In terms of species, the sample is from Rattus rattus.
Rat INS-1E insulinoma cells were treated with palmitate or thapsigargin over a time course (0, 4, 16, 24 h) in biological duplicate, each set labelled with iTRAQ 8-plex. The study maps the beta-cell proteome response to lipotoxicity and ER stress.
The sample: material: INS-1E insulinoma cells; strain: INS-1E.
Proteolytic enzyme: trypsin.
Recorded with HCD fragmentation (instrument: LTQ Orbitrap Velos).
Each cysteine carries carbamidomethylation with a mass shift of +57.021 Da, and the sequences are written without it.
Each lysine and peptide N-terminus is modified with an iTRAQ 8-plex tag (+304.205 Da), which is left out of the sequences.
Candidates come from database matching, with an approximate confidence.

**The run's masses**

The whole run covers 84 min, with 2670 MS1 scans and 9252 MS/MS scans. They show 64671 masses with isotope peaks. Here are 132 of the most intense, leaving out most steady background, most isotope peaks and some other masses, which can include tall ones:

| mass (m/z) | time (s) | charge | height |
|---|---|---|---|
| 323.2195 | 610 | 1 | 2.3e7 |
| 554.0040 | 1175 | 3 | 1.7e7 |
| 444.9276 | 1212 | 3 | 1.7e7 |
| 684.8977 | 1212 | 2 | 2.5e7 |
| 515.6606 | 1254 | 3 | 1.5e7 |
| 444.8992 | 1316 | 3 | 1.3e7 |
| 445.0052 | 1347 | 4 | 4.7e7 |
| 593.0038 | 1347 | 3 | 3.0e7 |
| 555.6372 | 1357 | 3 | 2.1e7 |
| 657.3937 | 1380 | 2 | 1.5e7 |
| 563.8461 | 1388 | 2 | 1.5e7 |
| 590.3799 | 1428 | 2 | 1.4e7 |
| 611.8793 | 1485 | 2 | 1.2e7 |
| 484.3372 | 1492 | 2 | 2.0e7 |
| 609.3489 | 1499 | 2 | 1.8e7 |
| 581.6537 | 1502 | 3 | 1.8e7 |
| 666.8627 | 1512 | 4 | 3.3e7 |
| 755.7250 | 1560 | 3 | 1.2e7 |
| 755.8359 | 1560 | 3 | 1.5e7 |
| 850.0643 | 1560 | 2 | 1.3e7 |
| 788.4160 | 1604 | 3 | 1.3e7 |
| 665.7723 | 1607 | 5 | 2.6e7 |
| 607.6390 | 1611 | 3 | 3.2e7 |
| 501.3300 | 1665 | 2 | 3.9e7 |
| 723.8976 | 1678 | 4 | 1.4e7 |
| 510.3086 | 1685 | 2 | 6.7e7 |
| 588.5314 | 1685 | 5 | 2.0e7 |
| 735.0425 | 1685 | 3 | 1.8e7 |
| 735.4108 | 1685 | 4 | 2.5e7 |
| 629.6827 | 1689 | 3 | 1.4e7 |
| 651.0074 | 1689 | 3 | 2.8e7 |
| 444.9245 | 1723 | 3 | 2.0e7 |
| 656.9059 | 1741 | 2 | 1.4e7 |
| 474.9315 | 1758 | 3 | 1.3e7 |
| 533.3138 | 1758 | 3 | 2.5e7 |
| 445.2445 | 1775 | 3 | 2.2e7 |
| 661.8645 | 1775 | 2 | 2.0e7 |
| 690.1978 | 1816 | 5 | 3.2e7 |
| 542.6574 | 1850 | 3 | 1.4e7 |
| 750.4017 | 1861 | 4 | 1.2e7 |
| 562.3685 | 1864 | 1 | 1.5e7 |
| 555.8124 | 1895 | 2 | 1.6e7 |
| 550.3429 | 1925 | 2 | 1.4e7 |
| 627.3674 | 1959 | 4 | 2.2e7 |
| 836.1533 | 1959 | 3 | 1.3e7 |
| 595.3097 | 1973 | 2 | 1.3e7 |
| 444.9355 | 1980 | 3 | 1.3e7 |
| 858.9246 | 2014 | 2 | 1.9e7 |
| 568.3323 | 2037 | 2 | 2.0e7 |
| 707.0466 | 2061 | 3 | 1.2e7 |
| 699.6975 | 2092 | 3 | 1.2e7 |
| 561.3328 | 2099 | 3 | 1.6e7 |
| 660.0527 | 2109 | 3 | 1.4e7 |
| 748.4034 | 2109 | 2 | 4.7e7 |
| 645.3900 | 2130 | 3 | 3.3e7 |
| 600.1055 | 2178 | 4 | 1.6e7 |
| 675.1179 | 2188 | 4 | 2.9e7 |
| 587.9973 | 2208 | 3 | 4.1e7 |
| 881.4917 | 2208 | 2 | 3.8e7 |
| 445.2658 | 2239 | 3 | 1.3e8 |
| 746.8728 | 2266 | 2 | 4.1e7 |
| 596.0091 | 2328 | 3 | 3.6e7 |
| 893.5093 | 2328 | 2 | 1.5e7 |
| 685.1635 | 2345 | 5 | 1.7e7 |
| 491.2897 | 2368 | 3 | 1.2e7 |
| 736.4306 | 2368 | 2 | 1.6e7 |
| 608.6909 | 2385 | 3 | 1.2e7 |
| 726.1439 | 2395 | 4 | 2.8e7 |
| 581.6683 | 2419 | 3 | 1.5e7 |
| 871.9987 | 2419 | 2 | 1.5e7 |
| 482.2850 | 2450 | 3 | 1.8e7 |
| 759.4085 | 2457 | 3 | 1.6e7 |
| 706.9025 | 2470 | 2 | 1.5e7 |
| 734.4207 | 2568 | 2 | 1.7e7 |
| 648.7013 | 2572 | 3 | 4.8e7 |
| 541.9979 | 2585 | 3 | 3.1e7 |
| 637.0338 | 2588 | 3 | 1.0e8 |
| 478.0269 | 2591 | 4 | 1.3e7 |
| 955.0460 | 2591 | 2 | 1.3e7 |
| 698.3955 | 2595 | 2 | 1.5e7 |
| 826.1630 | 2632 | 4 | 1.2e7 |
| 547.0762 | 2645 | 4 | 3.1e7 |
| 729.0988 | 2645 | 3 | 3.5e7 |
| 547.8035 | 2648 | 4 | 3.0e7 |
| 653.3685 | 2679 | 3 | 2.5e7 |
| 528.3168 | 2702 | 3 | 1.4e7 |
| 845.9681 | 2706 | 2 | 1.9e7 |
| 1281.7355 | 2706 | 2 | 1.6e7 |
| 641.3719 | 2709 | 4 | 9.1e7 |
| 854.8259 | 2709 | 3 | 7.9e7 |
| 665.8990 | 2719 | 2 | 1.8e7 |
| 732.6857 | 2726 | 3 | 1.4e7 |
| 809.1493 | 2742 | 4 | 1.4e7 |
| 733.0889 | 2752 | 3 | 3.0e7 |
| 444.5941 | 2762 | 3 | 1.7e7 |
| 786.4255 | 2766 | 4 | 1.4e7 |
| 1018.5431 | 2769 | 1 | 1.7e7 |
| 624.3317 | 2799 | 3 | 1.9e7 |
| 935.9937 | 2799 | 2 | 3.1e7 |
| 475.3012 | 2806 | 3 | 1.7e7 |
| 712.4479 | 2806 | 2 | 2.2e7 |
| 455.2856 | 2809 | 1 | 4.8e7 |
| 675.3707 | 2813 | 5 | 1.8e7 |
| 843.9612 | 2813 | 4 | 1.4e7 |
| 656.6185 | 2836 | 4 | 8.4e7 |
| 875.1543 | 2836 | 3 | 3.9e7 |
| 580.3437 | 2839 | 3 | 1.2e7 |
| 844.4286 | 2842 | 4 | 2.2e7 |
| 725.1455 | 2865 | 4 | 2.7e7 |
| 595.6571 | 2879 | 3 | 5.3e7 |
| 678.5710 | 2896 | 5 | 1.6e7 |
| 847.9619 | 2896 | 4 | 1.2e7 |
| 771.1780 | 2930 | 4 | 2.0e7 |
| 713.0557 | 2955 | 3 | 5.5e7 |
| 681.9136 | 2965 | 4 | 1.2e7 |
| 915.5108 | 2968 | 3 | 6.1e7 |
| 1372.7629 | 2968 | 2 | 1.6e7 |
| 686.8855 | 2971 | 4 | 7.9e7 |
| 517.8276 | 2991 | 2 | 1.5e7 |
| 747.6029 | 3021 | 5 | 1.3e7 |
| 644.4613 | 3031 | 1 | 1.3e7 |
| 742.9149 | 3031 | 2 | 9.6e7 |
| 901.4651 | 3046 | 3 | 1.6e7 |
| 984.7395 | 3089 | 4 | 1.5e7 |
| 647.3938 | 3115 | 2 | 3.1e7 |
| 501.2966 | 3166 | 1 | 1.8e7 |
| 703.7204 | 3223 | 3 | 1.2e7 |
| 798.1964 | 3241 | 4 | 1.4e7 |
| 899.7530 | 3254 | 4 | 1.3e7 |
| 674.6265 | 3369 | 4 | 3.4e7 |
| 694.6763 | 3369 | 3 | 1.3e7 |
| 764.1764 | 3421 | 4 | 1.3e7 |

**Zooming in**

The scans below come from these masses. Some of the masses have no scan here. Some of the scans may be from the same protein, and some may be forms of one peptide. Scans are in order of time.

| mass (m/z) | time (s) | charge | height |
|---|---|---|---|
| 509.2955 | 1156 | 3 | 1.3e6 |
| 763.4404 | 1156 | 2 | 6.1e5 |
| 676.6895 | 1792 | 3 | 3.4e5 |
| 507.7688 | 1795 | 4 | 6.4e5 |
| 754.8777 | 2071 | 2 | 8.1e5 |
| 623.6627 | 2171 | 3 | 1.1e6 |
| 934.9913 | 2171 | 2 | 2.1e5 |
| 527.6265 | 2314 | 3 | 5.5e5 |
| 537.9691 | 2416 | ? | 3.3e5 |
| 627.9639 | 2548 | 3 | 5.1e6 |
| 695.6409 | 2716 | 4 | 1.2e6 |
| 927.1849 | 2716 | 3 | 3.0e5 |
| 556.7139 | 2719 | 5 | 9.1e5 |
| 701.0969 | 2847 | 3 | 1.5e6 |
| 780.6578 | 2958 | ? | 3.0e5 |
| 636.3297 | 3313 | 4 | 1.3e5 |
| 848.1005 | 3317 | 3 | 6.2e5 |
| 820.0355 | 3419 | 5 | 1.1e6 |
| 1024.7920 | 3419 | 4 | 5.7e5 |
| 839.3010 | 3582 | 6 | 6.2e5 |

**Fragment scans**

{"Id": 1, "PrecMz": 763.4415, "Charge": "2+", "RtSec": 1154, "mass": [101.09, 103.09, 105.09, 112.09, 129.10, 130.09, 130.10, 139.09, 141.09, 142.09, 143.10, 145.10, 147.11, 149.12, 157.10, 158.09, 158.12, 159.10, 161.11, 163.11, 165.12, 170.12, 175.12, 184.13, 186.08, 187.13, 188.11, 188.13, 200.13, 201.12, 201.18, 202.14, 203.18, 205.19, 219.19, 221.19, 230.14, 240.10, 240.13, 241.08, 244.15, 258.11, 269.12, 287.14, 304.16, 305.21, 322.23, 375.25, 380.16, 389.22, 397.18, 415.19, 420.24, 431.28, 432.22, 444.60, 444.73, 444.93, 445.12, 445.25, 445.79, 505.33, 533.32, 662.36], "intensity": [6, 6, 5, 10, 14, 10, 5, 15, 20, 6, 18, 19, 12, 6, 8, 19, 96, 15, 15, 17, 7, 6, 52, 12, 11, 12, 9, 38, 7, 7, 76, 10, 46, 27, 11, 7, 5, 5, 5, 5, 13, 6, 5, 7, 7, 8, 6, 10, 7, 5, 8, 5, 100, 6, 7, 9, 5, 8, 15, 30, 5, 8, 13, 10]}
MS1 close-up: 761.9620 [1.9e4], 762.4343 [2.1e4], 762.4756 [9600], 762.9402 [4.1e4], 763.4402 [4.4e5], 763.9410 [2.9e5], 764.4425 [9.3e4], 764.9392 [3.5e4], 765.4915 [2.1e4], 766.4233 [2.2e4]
Identified fragments: 175.12 = y1 +R, 304.16 = y2 +E, 432.22 = y3 +Q, 420.24 = b1 +D, 533.32 = b2 +L, 662.36 = b3 +E, 158.09 = y1-NH3, 415.19 = y3-NH3, 505.33 = a2, 112.09 = imm R-NH3, 305.21 = tag ion
Assignment: DLEKQER [95%]
Protein: Hypoxia up-regulated protein 1 (Hyou1, Q63617, Rattus norvegicus)

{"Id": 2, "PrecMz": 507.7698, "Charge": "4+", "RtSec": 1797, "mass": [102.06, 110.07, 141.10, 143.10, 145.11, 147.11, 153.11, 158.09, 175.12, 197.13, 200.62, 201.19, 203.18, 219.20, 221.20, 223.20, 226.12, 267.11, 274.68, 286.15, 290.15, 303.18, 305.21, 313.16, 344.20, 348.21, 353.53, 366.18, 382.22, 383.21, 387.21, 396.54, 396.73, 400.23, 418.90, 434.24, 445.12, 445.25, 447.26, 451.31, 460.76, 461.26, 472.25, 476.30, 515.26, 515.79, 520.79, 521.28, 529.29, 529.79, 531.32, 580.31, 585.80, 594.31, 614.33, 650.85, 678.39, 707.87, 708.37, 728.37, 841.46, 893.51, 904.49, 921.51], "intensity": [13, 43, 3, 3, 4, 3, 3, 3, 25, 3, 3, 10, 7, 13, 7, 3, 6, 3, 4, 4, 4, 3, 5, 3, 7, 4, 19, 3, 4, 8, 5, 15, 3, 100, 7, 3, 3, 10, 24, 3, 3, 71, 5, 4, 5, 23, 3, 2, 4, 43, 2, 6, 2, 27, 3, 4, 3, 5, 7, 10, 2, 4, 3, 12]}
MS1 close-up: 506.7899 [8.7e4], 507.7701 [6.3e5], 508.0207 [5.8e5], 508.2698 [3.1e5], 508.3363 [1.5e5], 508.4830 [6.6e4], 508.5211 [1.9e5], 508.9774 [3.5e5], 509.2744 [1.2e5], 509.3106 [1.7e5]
Identified fragments: 175.12 = y1 +R, 303.18 = y2 +Q, 400.23 = y3 +P, 200.62 = y3++, 515.26 = y4 +D, 614.33 = y5 +V, 728.37 = y6 +N, 841.46 = y7 +L, 274.68 = b2++ +SR, 348.21 = b3++ +F, 396.73 = b4++ +P, 921.51 = b5 +E, 461.26 = b5++, 529.79 = b6++ +H, 353.53 = b6+++, 594.31 = b7++ +E, 396.54 = b7+++, 650.85 = b8++ +L, 434.24 = b8+++, 707.87 = b9++ +N, 472.25 = b9+++, 158.09 = y1-NH3, 286.15 = y2-NH3, 382.22 = y3-H2O, 383.21 = y3-NH3, 531.32 = b2-NH3, 678.39 = b3-NH3, 904.49 = b5-NH3, 520.79 = b6-H2O++, 521.28 = b6-NH3++, 585.80 = b7-NH3++, 893.51 = a5, 226.12 = internal PQ, 267.11 = internal EH, 102.06 = imm E, 110.07 = imm H, 305.21 = tag ion, 708.37 = b9++ isotope
Assignment: SRFPEHELNVDPQR [99%]
Protein: Hypoxia up-regulated protein 1 (Hyou1, Q63617, Rattus norvegicus)

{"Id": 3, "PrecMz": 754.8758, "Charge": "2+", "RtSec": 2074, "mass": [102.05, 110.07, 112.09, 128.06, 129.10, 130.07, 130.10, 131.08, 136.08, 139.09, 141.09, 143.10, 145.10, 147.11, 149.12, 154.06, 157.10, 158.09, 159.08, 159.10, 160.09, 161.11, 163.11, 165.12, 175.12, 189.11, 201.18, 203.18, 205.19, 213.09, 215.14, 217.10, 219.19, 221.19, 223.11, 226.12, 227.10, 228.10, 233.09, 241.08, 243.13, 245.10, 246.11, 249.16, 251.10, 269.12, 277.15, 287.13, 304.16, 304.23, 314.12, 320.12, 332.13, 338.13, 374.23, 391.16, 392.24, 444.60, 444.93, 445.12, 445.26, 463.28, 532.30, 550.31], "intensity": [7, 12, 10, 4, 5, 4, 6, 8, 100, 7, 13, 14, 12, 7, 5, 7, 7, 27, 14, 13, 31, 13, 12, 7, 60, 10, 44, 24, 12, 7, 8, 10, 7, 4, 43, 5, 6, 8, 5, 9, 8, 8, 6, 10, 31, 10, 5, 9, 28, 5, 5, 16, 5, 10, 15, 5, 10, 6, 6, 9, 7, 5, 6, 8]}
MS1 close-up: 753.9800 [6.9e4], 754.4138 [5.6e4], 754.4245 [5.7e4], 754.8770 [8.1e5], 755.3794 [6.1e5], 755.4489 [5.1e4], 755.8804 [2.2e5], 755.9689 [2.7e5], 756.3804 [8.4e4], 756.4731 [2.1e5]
Identified fragments: 175.12 = y1 +R, 304.16 = y2 +E, 392.24 = b1 +S, 463.28 = b2 +A, 550.31 = b3 +S, 158.09 = y1-NH3, 287.13 = y2-NH3, 532.30 = b3-H2O, 320.12 = internal SYS-H2O, 338.13 = internal SYS, 102.05 = imm E, 112.09 = imm R-NH3, 136.08 = imm Y
Assignment: SASYSYLEER [99%]
Protein: Protein phosphatase 1 regulatory subunit 12A (Ppp1r12a, Q10728, Rattus norvegicus)

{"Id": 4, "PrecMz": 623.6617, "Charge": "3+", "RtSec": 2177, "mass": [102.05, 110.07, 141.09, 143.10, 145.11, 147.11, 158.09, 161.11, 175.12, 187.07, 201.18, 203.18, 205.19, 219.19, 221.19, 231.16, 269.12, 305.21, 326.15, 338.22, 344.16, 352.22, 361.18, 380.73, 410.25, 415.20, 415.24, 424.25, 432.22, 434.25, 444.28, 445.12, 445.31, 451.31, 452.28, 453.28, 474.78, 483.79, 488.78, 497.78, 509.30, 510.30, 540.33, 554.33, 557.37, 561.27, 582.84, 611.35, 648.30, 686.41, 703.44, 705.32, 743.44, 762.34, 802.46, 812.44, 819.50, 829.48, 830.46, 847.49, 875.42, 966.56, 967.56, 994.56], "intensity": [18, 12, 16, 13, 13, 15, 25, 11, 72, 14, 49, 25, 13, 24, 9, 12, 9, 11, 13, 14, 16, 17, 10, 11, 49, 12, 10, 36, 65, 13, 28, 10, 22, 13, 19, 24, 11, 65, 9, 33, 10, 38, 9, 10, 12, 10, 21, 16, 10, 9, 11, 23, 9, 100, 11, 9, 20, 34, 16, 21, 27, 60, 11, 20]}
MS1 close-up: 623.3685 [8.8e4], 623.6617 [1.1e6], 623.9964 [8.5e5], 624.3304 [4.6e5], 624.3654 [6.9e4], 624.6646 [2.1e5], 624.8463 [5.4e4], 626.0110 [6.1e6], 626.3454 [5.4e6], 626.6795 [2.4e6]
Identified fragments: 175.12 = y1 +R, 361.18 = y3 +GE, 432.22 = y4 +A, 561.27 = y5 +E, 648.30 = y6 +S, 705.32 = y7 +G, 762.34 = y8 +G, 875.42 = y9 +L, 231.16 = b1++ +R, 703.44 = b3 +LE, 352.22 = b3++, 380.73 = b4++ +G, 847.49 = b5 +S, 424.25 = b5++, 994.56 = b6 +F, 497.78 = b6++, 554.33 = b7++ +L, 582.84 = b8++ +G, 611.35 = b9++ +G, 158.09 = y1-NH3, 344.16 = y3-NH3, 415.20 = y4-NH3, 557.37 = b2-NH3, 686.41 = b3-NH3, 743.44 = b4-NH3, 829.48 = b5-H2O, 830.46 = b5-NH3, 415.24 = b5-H2O++, 488.78 = b6-H2O++, 819.50 = a5, 966.56 = a6, 187.07 = internal EG, 102.05 = imm E, 305.21 = tag ion, 967.56 = a6 isotope
Assignment: RLEGSFLGGSEAGER [99%]
Protein: Neurosecretory protein VGF (Vgf, P20156, Rattus norvegicus)

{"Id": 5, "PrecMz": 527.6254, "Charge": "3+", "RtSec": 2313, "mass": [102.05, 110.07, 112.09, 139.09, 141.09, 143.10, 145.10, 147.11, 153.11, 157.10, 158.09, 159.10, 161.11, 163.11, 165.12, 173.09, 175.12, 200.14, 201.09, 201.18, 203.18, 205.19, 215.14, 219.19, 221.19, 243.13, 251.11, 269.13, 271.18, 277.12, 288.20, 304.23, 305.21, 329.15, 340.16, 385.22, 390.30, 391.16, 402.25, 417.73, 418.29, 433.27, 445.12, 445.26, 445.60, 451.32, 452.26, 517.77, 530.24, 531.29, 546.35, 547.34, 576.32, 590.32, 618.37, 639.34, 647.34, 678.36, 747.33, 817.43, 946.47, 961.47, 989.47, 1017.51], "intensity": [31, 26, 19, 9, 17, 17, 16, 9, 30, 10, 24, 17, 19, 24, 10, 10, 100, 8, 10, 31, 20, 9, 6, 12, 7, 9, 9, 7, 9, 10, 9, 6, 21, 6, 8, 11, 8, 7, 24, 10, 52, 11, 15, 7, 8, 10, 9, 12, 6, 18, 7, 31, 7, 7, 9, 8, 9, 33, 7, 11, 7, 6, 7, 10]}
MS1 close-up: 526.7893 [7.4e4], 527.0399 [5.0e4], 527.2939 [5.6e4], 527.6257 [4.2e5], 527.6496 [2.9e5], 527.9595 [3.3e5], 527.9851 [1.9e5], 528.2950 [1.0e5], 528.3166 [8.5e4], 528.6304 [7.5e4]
Identified fragments: 175.12 = y1 +R, 288.20 = y2 +L, 402.25 = y3 +N, 531.29 = y4 +E, 678.36 = y5 +F, 417.73 = y6++ +R, 517.77 = y8++ +AE, 418.29 = b1 +L, 547.34 = b2 +E, 618.37 = b3 +A, 452.26 = b5++ +ER, 590.32 = b7++ +FE, 647.34 = b8++ +N, 158.09 = y1-NH3, 271.18 = y2-NH3, 385.22 = y3-NH3, 817.43 = y6-NH3, 946.47 = y7-NH3, 1017.51 = y8-NH3, 390.30 = a1, 173.09 = internal EA-CO, 201.09 = internal EA, 277.12 = internal FE, 391.16 = internal FEN, 102.05 = imm E, 112.09 = imm R-NH3, 305.21 = tag ion
Assignment: LEAERFENLR [99%]
Protein: Serine--tRNA ligase, cytoplasmic (Sars1, Q6P799, Rattus norvegicus)

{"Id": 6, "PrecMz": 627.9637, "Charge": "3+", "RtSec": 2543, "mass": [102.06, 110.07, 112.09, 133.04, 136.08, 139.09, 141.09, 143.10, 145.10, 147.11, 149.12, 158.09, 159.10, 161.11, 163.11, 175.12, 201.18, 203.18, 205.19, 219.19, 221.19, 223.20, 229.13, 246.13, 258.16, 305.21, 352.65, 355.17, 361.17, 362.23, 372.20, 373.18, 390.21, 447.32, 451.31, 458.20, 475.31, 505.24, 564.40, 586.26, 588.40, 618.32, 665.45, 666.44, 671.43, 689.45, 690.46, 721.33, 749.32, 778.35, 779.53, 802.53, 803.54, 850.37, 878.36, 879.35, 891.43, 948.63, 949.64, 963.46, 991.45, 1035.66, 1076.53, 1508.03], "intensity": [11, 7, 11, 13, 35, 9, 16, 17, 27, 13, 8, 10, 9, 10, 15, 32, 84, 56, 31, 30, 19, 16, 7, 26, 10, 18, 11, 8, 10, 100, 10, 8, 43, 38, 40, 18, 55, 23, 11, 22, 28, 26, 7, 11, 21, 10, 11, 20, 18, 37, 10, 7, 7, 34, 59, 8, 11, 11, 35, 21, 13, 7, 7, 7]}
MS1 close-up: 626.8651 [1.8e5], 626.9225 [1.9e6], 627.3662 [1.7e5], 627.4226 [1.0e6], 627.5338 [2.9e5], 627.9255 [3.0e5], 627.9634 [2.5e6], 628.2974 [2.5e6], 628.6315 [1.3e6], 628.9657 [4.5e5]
Identified fragments: none made
Assignment: no reliable match

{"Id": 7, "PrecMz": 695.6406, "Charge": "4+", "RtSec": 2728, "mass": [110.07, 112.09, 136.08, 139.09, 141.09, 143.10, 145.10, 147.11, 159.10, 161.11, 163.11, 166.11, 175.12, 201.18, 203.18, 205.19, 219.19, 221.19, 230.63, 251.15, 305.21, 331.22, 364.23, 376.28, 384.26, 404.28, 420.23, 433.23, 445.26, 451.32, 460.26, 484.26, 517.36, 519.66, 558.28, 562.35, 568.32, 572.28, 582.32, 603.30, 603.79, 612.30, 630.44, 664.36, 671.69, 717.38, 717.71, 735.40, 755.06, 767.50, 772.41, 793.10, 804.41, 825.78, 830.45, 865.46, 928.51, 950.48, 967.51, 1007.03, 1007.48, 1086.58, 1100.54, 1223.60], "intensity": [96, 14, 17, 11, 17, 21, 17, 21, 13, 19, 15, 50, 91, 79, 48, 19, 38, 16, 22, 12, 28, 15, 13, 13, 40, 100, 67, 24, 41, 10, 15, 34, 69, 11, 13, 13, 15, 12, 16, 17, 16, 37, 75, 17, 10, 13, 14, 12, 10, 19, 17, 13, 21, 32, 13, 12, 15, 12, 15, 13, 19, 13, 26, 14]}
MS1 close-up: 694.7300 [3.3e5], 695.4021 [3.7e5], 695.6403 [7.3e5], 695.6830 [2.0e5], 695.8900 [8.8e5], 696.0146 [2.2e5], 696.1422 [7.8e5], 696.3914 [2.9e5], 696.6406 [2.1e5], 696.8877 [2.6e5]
Identified fragments: 175.12 = y1 +R, 331.22 = y2 +R, 166.11 = y2++, 460.26 = y3 +E, 230.63 = y3++, 865.46 = y6 +YLE, 433.23 = y6++, 1223.60 = y9 +QTE, 612.30 = y9++, 950.48 = y12++ +KED, 1007.03 = y13++ +L, 671.69 = y13+++, 717.38 = y14+++ +H, 755.06 = y15+++ +L, 404.28 = b1 +V, 517.36 = b2 +I, 630.44 = b3 +L, 767.50 = b4 +H, 384.26 = b4++, 519.66 = b8+++, 562.35 = b9+++ +Q, 572.28 = y4-NH3, 603.30 = y9-H2O++, 603.79 = y9-NH3++, 376.28 = a1, 251.15 = internal LH, 364.23 = internal ILH, 110.07 = imm H, 112.09 = imm R-NH3, 136.08 = imm Y, 305.21 = tag ion, 717.71 = y14+++ isotope
Assignment: VILHLKEDQTEYLEERR [99%]
Protein: Heat shock protein HSP 90-alpha (Hsp90aa1, P82995, Rattus norvegicus) (or a close relative)

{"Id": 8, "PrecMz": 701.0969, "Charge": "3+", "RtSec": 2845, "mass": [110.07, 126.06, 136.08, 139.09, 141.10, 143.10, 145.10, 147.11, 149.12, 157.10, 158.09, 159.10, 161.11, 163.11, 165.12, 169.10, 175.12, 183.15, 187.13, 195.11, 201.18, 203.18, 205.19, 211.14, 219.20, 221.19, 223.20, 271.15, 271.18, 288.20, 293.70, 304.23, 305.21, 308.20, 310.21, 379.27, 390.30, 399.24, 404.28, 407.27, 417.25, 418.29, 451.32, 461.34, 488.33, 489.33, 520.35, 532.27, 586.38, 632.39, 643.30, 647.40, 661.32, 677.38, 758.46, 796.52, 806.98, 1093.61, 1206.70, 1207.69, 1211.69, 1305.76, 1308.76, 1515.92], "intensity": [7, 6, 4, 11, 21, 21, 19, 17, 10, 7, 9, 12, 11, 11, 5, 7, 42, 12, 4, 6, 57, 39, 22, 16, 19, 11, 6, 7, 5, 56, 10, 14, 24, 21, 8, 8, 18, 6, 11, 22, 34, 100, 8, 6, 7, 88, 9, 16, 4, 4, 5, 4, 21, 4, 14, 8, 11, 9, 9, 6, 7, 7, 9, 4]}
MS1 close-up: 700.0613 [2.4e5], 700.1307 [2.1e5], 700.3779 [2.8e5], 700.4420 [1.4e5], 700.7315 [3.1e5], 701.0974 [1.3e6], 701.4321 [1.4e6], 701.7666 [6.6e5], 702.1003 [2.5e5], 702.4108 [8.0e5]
Identified fragments: 175.12 = y1 +R, 288.20 = y2 +I, 417.25 = y3 +E, 532.27 = y4 +D, 661.32 = y5 +E, 1093.61 = y6 +K, 1206.70 = y7 +I, 1305.76 = y8 +V, 1515.92 = y10 +PL, 758.46 = y10++, 806.98 = y11++ +P, 418.29 = b1 +L, 489.33 = b2 +A, 586.38 = b3 +P, 796.52 = b5 +PL, 158.09 = y1-NH3, 271.18 = y2-NH3, 399.24 = y3-H2O, 643.30 = y5-H2O, 390.30 = a1, 461.34 = a2, 169.10 = internal AP, 183.15 = internal PL-CO, 195.11 = internal PP, 211.14 = internal PL, 308.20 = internal PPL, 310.21 = internal PLV, 407.27 = internal PPLV, 520.35 = internal PPLVI, 677.38 = internal KED, 305.21 = tag ion, 1207.69 = y7 isotope
Assignment: LAPPLVIKEDEIR [99%]
Protein: Ornithine aminotransferase, mitochondrial (Oat, P04182, Rattus norvegicus)

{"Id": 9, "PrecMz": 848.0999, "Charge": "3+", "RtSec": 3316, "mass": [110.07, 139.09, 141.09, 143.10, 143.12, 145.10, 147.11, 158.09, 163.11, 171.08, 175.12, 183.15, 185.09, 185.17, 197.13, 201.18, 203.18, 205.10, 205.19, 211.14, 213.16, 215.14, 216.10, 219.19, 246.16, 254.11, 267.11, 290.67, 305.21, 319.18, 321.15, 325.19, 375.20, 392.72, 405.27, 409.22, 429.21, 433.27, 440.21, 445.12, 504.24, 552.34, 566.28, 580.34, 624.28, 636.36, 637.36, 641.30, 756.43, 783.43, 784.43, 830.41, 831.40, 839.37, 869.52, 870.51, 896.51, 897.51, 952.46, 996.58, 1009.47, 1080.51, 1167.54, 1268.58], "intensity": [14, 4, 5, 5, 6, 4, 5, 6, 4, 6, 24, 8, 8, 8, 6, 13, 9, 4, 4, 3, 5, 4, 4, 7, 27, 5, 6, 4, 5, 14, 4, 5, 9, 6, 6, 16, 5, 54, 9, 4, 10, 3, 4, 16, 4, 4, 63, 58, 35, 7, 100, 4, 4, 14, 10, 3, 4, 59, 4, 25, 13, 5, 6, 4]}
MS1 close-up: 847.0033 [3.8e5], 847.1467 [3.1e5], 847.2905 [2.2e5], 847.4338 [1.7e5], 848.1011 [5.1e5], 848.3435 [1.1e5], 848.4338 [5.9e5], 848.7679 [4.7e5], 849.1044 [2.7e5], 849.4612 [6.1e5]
Identified fragments: 175.12 = y1 +R, 246.16 = y2 +A, 375.20 = y3 +E, 504.24 = y4 +E, 641.30 = y5 +H, 321.15 = y5++, 433.27 = b1 +Q, 580.34 = b2 +F, 637.36 = b3 +G, 784.43 = b4 +F, 897.51 = b5 +I, 996.58 = b6 +V, 158.09 = y1-NH3, 624.28 = y5-NH3, 839.37 = y7-CH4SO, 952.46 = y8-CH4SO, 1009.47 = y9-CH4SO, 1080.51 = y10-CH4SO, 1167.54 = y11-CH4SO, 1268.58 = y12-CH4SO, 405.27 = a1, 552.34 = a2, 756.43 = a4, 869.52 = a5, 185.17 = internal IV-CO, 197.13 = internal LT-H2O, 205.10 = internal FG, 213.16 = internal IV, 215.14 = internal LT, 216.10 = internal SAG, 267.11 = internal HE, 110.07 = imm H, 305.21 = tag ion, 870.51 = a5 isotope
Assignment: QFGFIVLTTSAGIM[+15.9949]DHEEAR [99%]
Protein: Small ribosomal subunit protein uS8 (Rps15a, P62246, Rattus norvegicus)

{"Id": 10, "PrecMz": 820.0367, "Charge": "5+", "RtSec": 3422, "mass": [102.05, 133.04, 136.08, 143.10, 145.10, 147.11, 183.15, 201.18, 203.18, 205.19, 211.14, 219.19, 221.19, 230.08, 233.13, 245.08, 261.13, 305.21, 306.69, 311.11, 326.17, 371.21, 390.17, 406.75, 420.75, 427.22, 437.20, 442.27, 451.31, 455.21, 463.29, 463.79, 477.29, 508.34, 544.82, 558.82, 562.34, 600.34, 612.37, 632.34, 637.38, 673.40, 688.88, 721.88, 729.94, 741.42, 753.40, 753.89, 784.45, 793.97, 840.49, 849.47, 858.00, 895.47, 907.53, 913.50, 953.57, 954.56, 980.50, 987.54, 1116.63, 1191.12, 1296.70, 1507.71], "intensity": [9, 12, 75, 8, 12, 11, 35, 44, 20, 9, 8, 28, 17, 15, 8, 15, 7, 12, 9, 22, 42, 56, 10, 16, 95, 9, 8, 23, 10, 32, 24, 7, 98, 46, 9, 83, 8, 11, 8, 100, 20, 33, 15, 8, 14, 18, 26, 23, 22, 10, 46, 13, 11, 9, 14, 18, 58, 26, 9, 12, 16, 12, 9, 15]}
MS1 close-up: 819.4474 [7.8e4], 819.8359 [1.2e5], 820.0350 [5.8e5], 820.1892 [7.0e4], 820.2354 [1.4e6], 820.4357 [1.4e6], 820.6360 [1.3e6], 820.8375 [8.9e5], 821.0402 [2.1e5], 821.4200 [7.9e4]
Identified fragments: 451.31 = y1 +K, 508.34 = y2 +G, 637.38 = y3 +E, 784.45 = y4 +F, 913.50 = y5 +E, 673.40 = y6++ +K, 729.94 = y7++ +L, 793.97 = y8++ +Q, 858.00 = y9++ +Q, 907.53 = y10++ +V, 987.54 = y11++ +C, 1191.12 = y14++ +DEY, 442.27 = b1 +H, 612.37 = b3 +GL, 306.69 = b3++, 741.42 = b4 +E, 371.21 = b4++, 840.49 = b5 +V, 420.75 = b5++, 953.57 = b6 +I, 477.29 = b6++, 1116.63 = b7 +Y, 558.82 = b7++, 632.34 = b8++ +M[+15.9949], 688.88 = b9++ +I, 753.40 = b10++ +E, 980.50 = b14++, 895.47 = y5-H2O, 849.47 = b12-H2O++, 183.15 = internal PI-CO, 211.14 = internal PI, 233.13 = internal M[+15.9949]I-CO, 245.08 = internal DE, 261.13 = internal M[+15.9949]I, 311.11 = internal YM[+15.9949], 326.17 = internal PID, 390.17 = internal M[+15.9949]IE, 455.21 = internal EPID, 102.05 = imm E, 133.04 = imm C(cam), 136.08 = imm Y, 305.21 = tag ion, 753.89 = b10++ isotope, 954.56 = b6 isotope
Assignment: HGLEVIYM[+15.9949]IEPIDEYCVQQLKEFEGK [99%]
Protein: Heat shock protein HSP 90-alpha (Hsp90aa1, P82995, Rattus norvegicus)

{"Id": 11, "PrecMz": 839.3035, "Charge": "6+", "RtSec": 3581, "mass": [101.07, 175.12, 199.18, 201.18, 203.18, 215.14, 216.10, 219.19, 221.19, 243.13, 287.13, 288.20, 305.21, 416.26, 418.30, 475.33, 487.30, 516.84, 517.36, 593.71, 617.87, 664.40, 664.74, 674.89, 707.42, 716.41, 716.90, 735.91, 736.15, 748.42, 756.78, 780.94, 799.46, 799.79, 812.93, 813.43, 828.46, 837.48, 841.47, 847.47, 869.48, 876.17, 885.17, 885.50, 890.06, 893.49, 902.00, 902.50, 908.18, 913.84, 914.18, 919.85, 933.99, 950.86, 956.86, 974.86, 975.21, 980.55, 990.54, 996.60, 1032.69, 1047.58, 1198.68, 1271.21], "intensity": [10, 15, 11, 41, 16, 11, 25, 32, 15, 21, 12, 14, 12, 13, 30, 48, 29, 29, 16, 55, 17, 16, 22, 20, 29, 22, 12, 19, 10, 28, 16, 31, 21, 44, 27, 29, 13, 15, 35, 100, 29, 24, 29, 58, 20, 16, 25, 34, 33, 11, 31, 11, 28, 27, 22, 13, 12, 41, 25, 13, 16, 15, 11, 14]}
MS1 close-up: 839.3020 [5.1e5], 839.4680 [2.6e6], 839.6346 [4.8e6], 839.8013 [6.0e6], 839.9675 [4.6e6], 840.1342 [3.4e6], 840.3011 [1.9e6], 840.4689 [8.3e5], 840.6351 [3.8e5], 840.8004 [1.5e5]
Identified fragments: none made
Assignment: unassigned

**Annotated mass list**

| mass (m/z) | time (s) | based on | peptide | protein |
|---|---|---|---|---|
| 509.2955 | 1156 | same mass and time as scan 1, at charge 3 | DLEKQER | Hyou1 |
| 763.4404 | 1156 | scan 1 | DLEKQER | Hyou1 |
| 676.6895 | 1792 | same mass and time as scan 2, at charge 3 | SRFPEHELNVDPQR | Hyou1 |
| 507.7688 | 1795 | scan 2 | SRFPEHELNVDPQR | Hyou1 |
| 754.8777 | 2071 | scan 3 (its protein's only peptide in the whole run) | SASYSYLEER | Ppp1r12a (rests on one peptide) |
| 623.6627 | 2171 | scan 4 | RLEGSFLGGSEAGER | Vgf |
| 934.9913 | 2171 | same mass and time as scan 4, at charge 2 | RLEGSFLGGSEAGER | Vgf |
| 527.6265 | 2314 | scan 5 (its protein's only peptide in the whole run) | LEAERFENLR | Sars1 (rests on one peptide) |
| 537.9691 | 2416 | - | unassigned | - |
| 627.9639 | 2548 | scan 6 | unassigned | - |
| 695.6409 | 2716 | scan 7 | VILHLKEDQTEYLEERR | Hsp90aa1 (or a close relative) |
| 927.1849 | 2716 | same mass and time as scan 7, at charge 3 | VILHLKEDQTEYLEERR | Hsp90aa1 (or a close relative) |
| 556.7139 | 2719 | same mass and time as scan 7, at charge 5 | VILHLKEDQTEYLEERR | Hsp90aa1 (or a close relative) |
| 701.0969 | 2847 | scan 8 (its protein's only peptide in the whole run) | LAPPLVIKEDEIR | Oat (rests on one peptide) |
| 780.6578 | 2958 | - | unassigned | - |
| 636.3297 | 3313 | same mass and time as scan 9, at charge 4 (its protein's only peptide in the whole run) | QFGFIVLTTSAGIM[+15.9949]DHEEAR | Rps15a (rests on one peptide) |
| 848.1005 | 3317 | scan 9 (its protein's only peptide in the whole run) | QFGFIVLTTSAGIM[+15.9949]DHEEAR | Rps15a (rests on one peptide) |
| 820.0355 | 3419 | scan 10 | HGLEVIYM[+15.9949]IEPIDEYCVQQLKEFEGK | Hsp90aa1 |
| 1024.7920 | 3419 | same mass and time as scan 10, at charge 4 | HGLEVIYM[+15.9949]IEPIDEYCVQQLKEFEGK | Hsp90aa1 |
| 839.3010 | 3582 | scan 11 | unassigned | - |

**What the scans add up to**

- Scans 1 and 2: 2 peptides of Hypoxia up-regulated protein 1 (Hyou1, Q63617, Rattus norvegicus). These scans cover residues 118-131 and 730-736 of its 999 residues.
- Scans 7 and 10: 2 peptides of Heat shock protein HSP 90-alpha (Hsp90aa1, P82995, Rattus norvegicus). These scans cover residues 186-202 and 515-540 of its 733 residues. 1 of the peptides could also come from a close relative.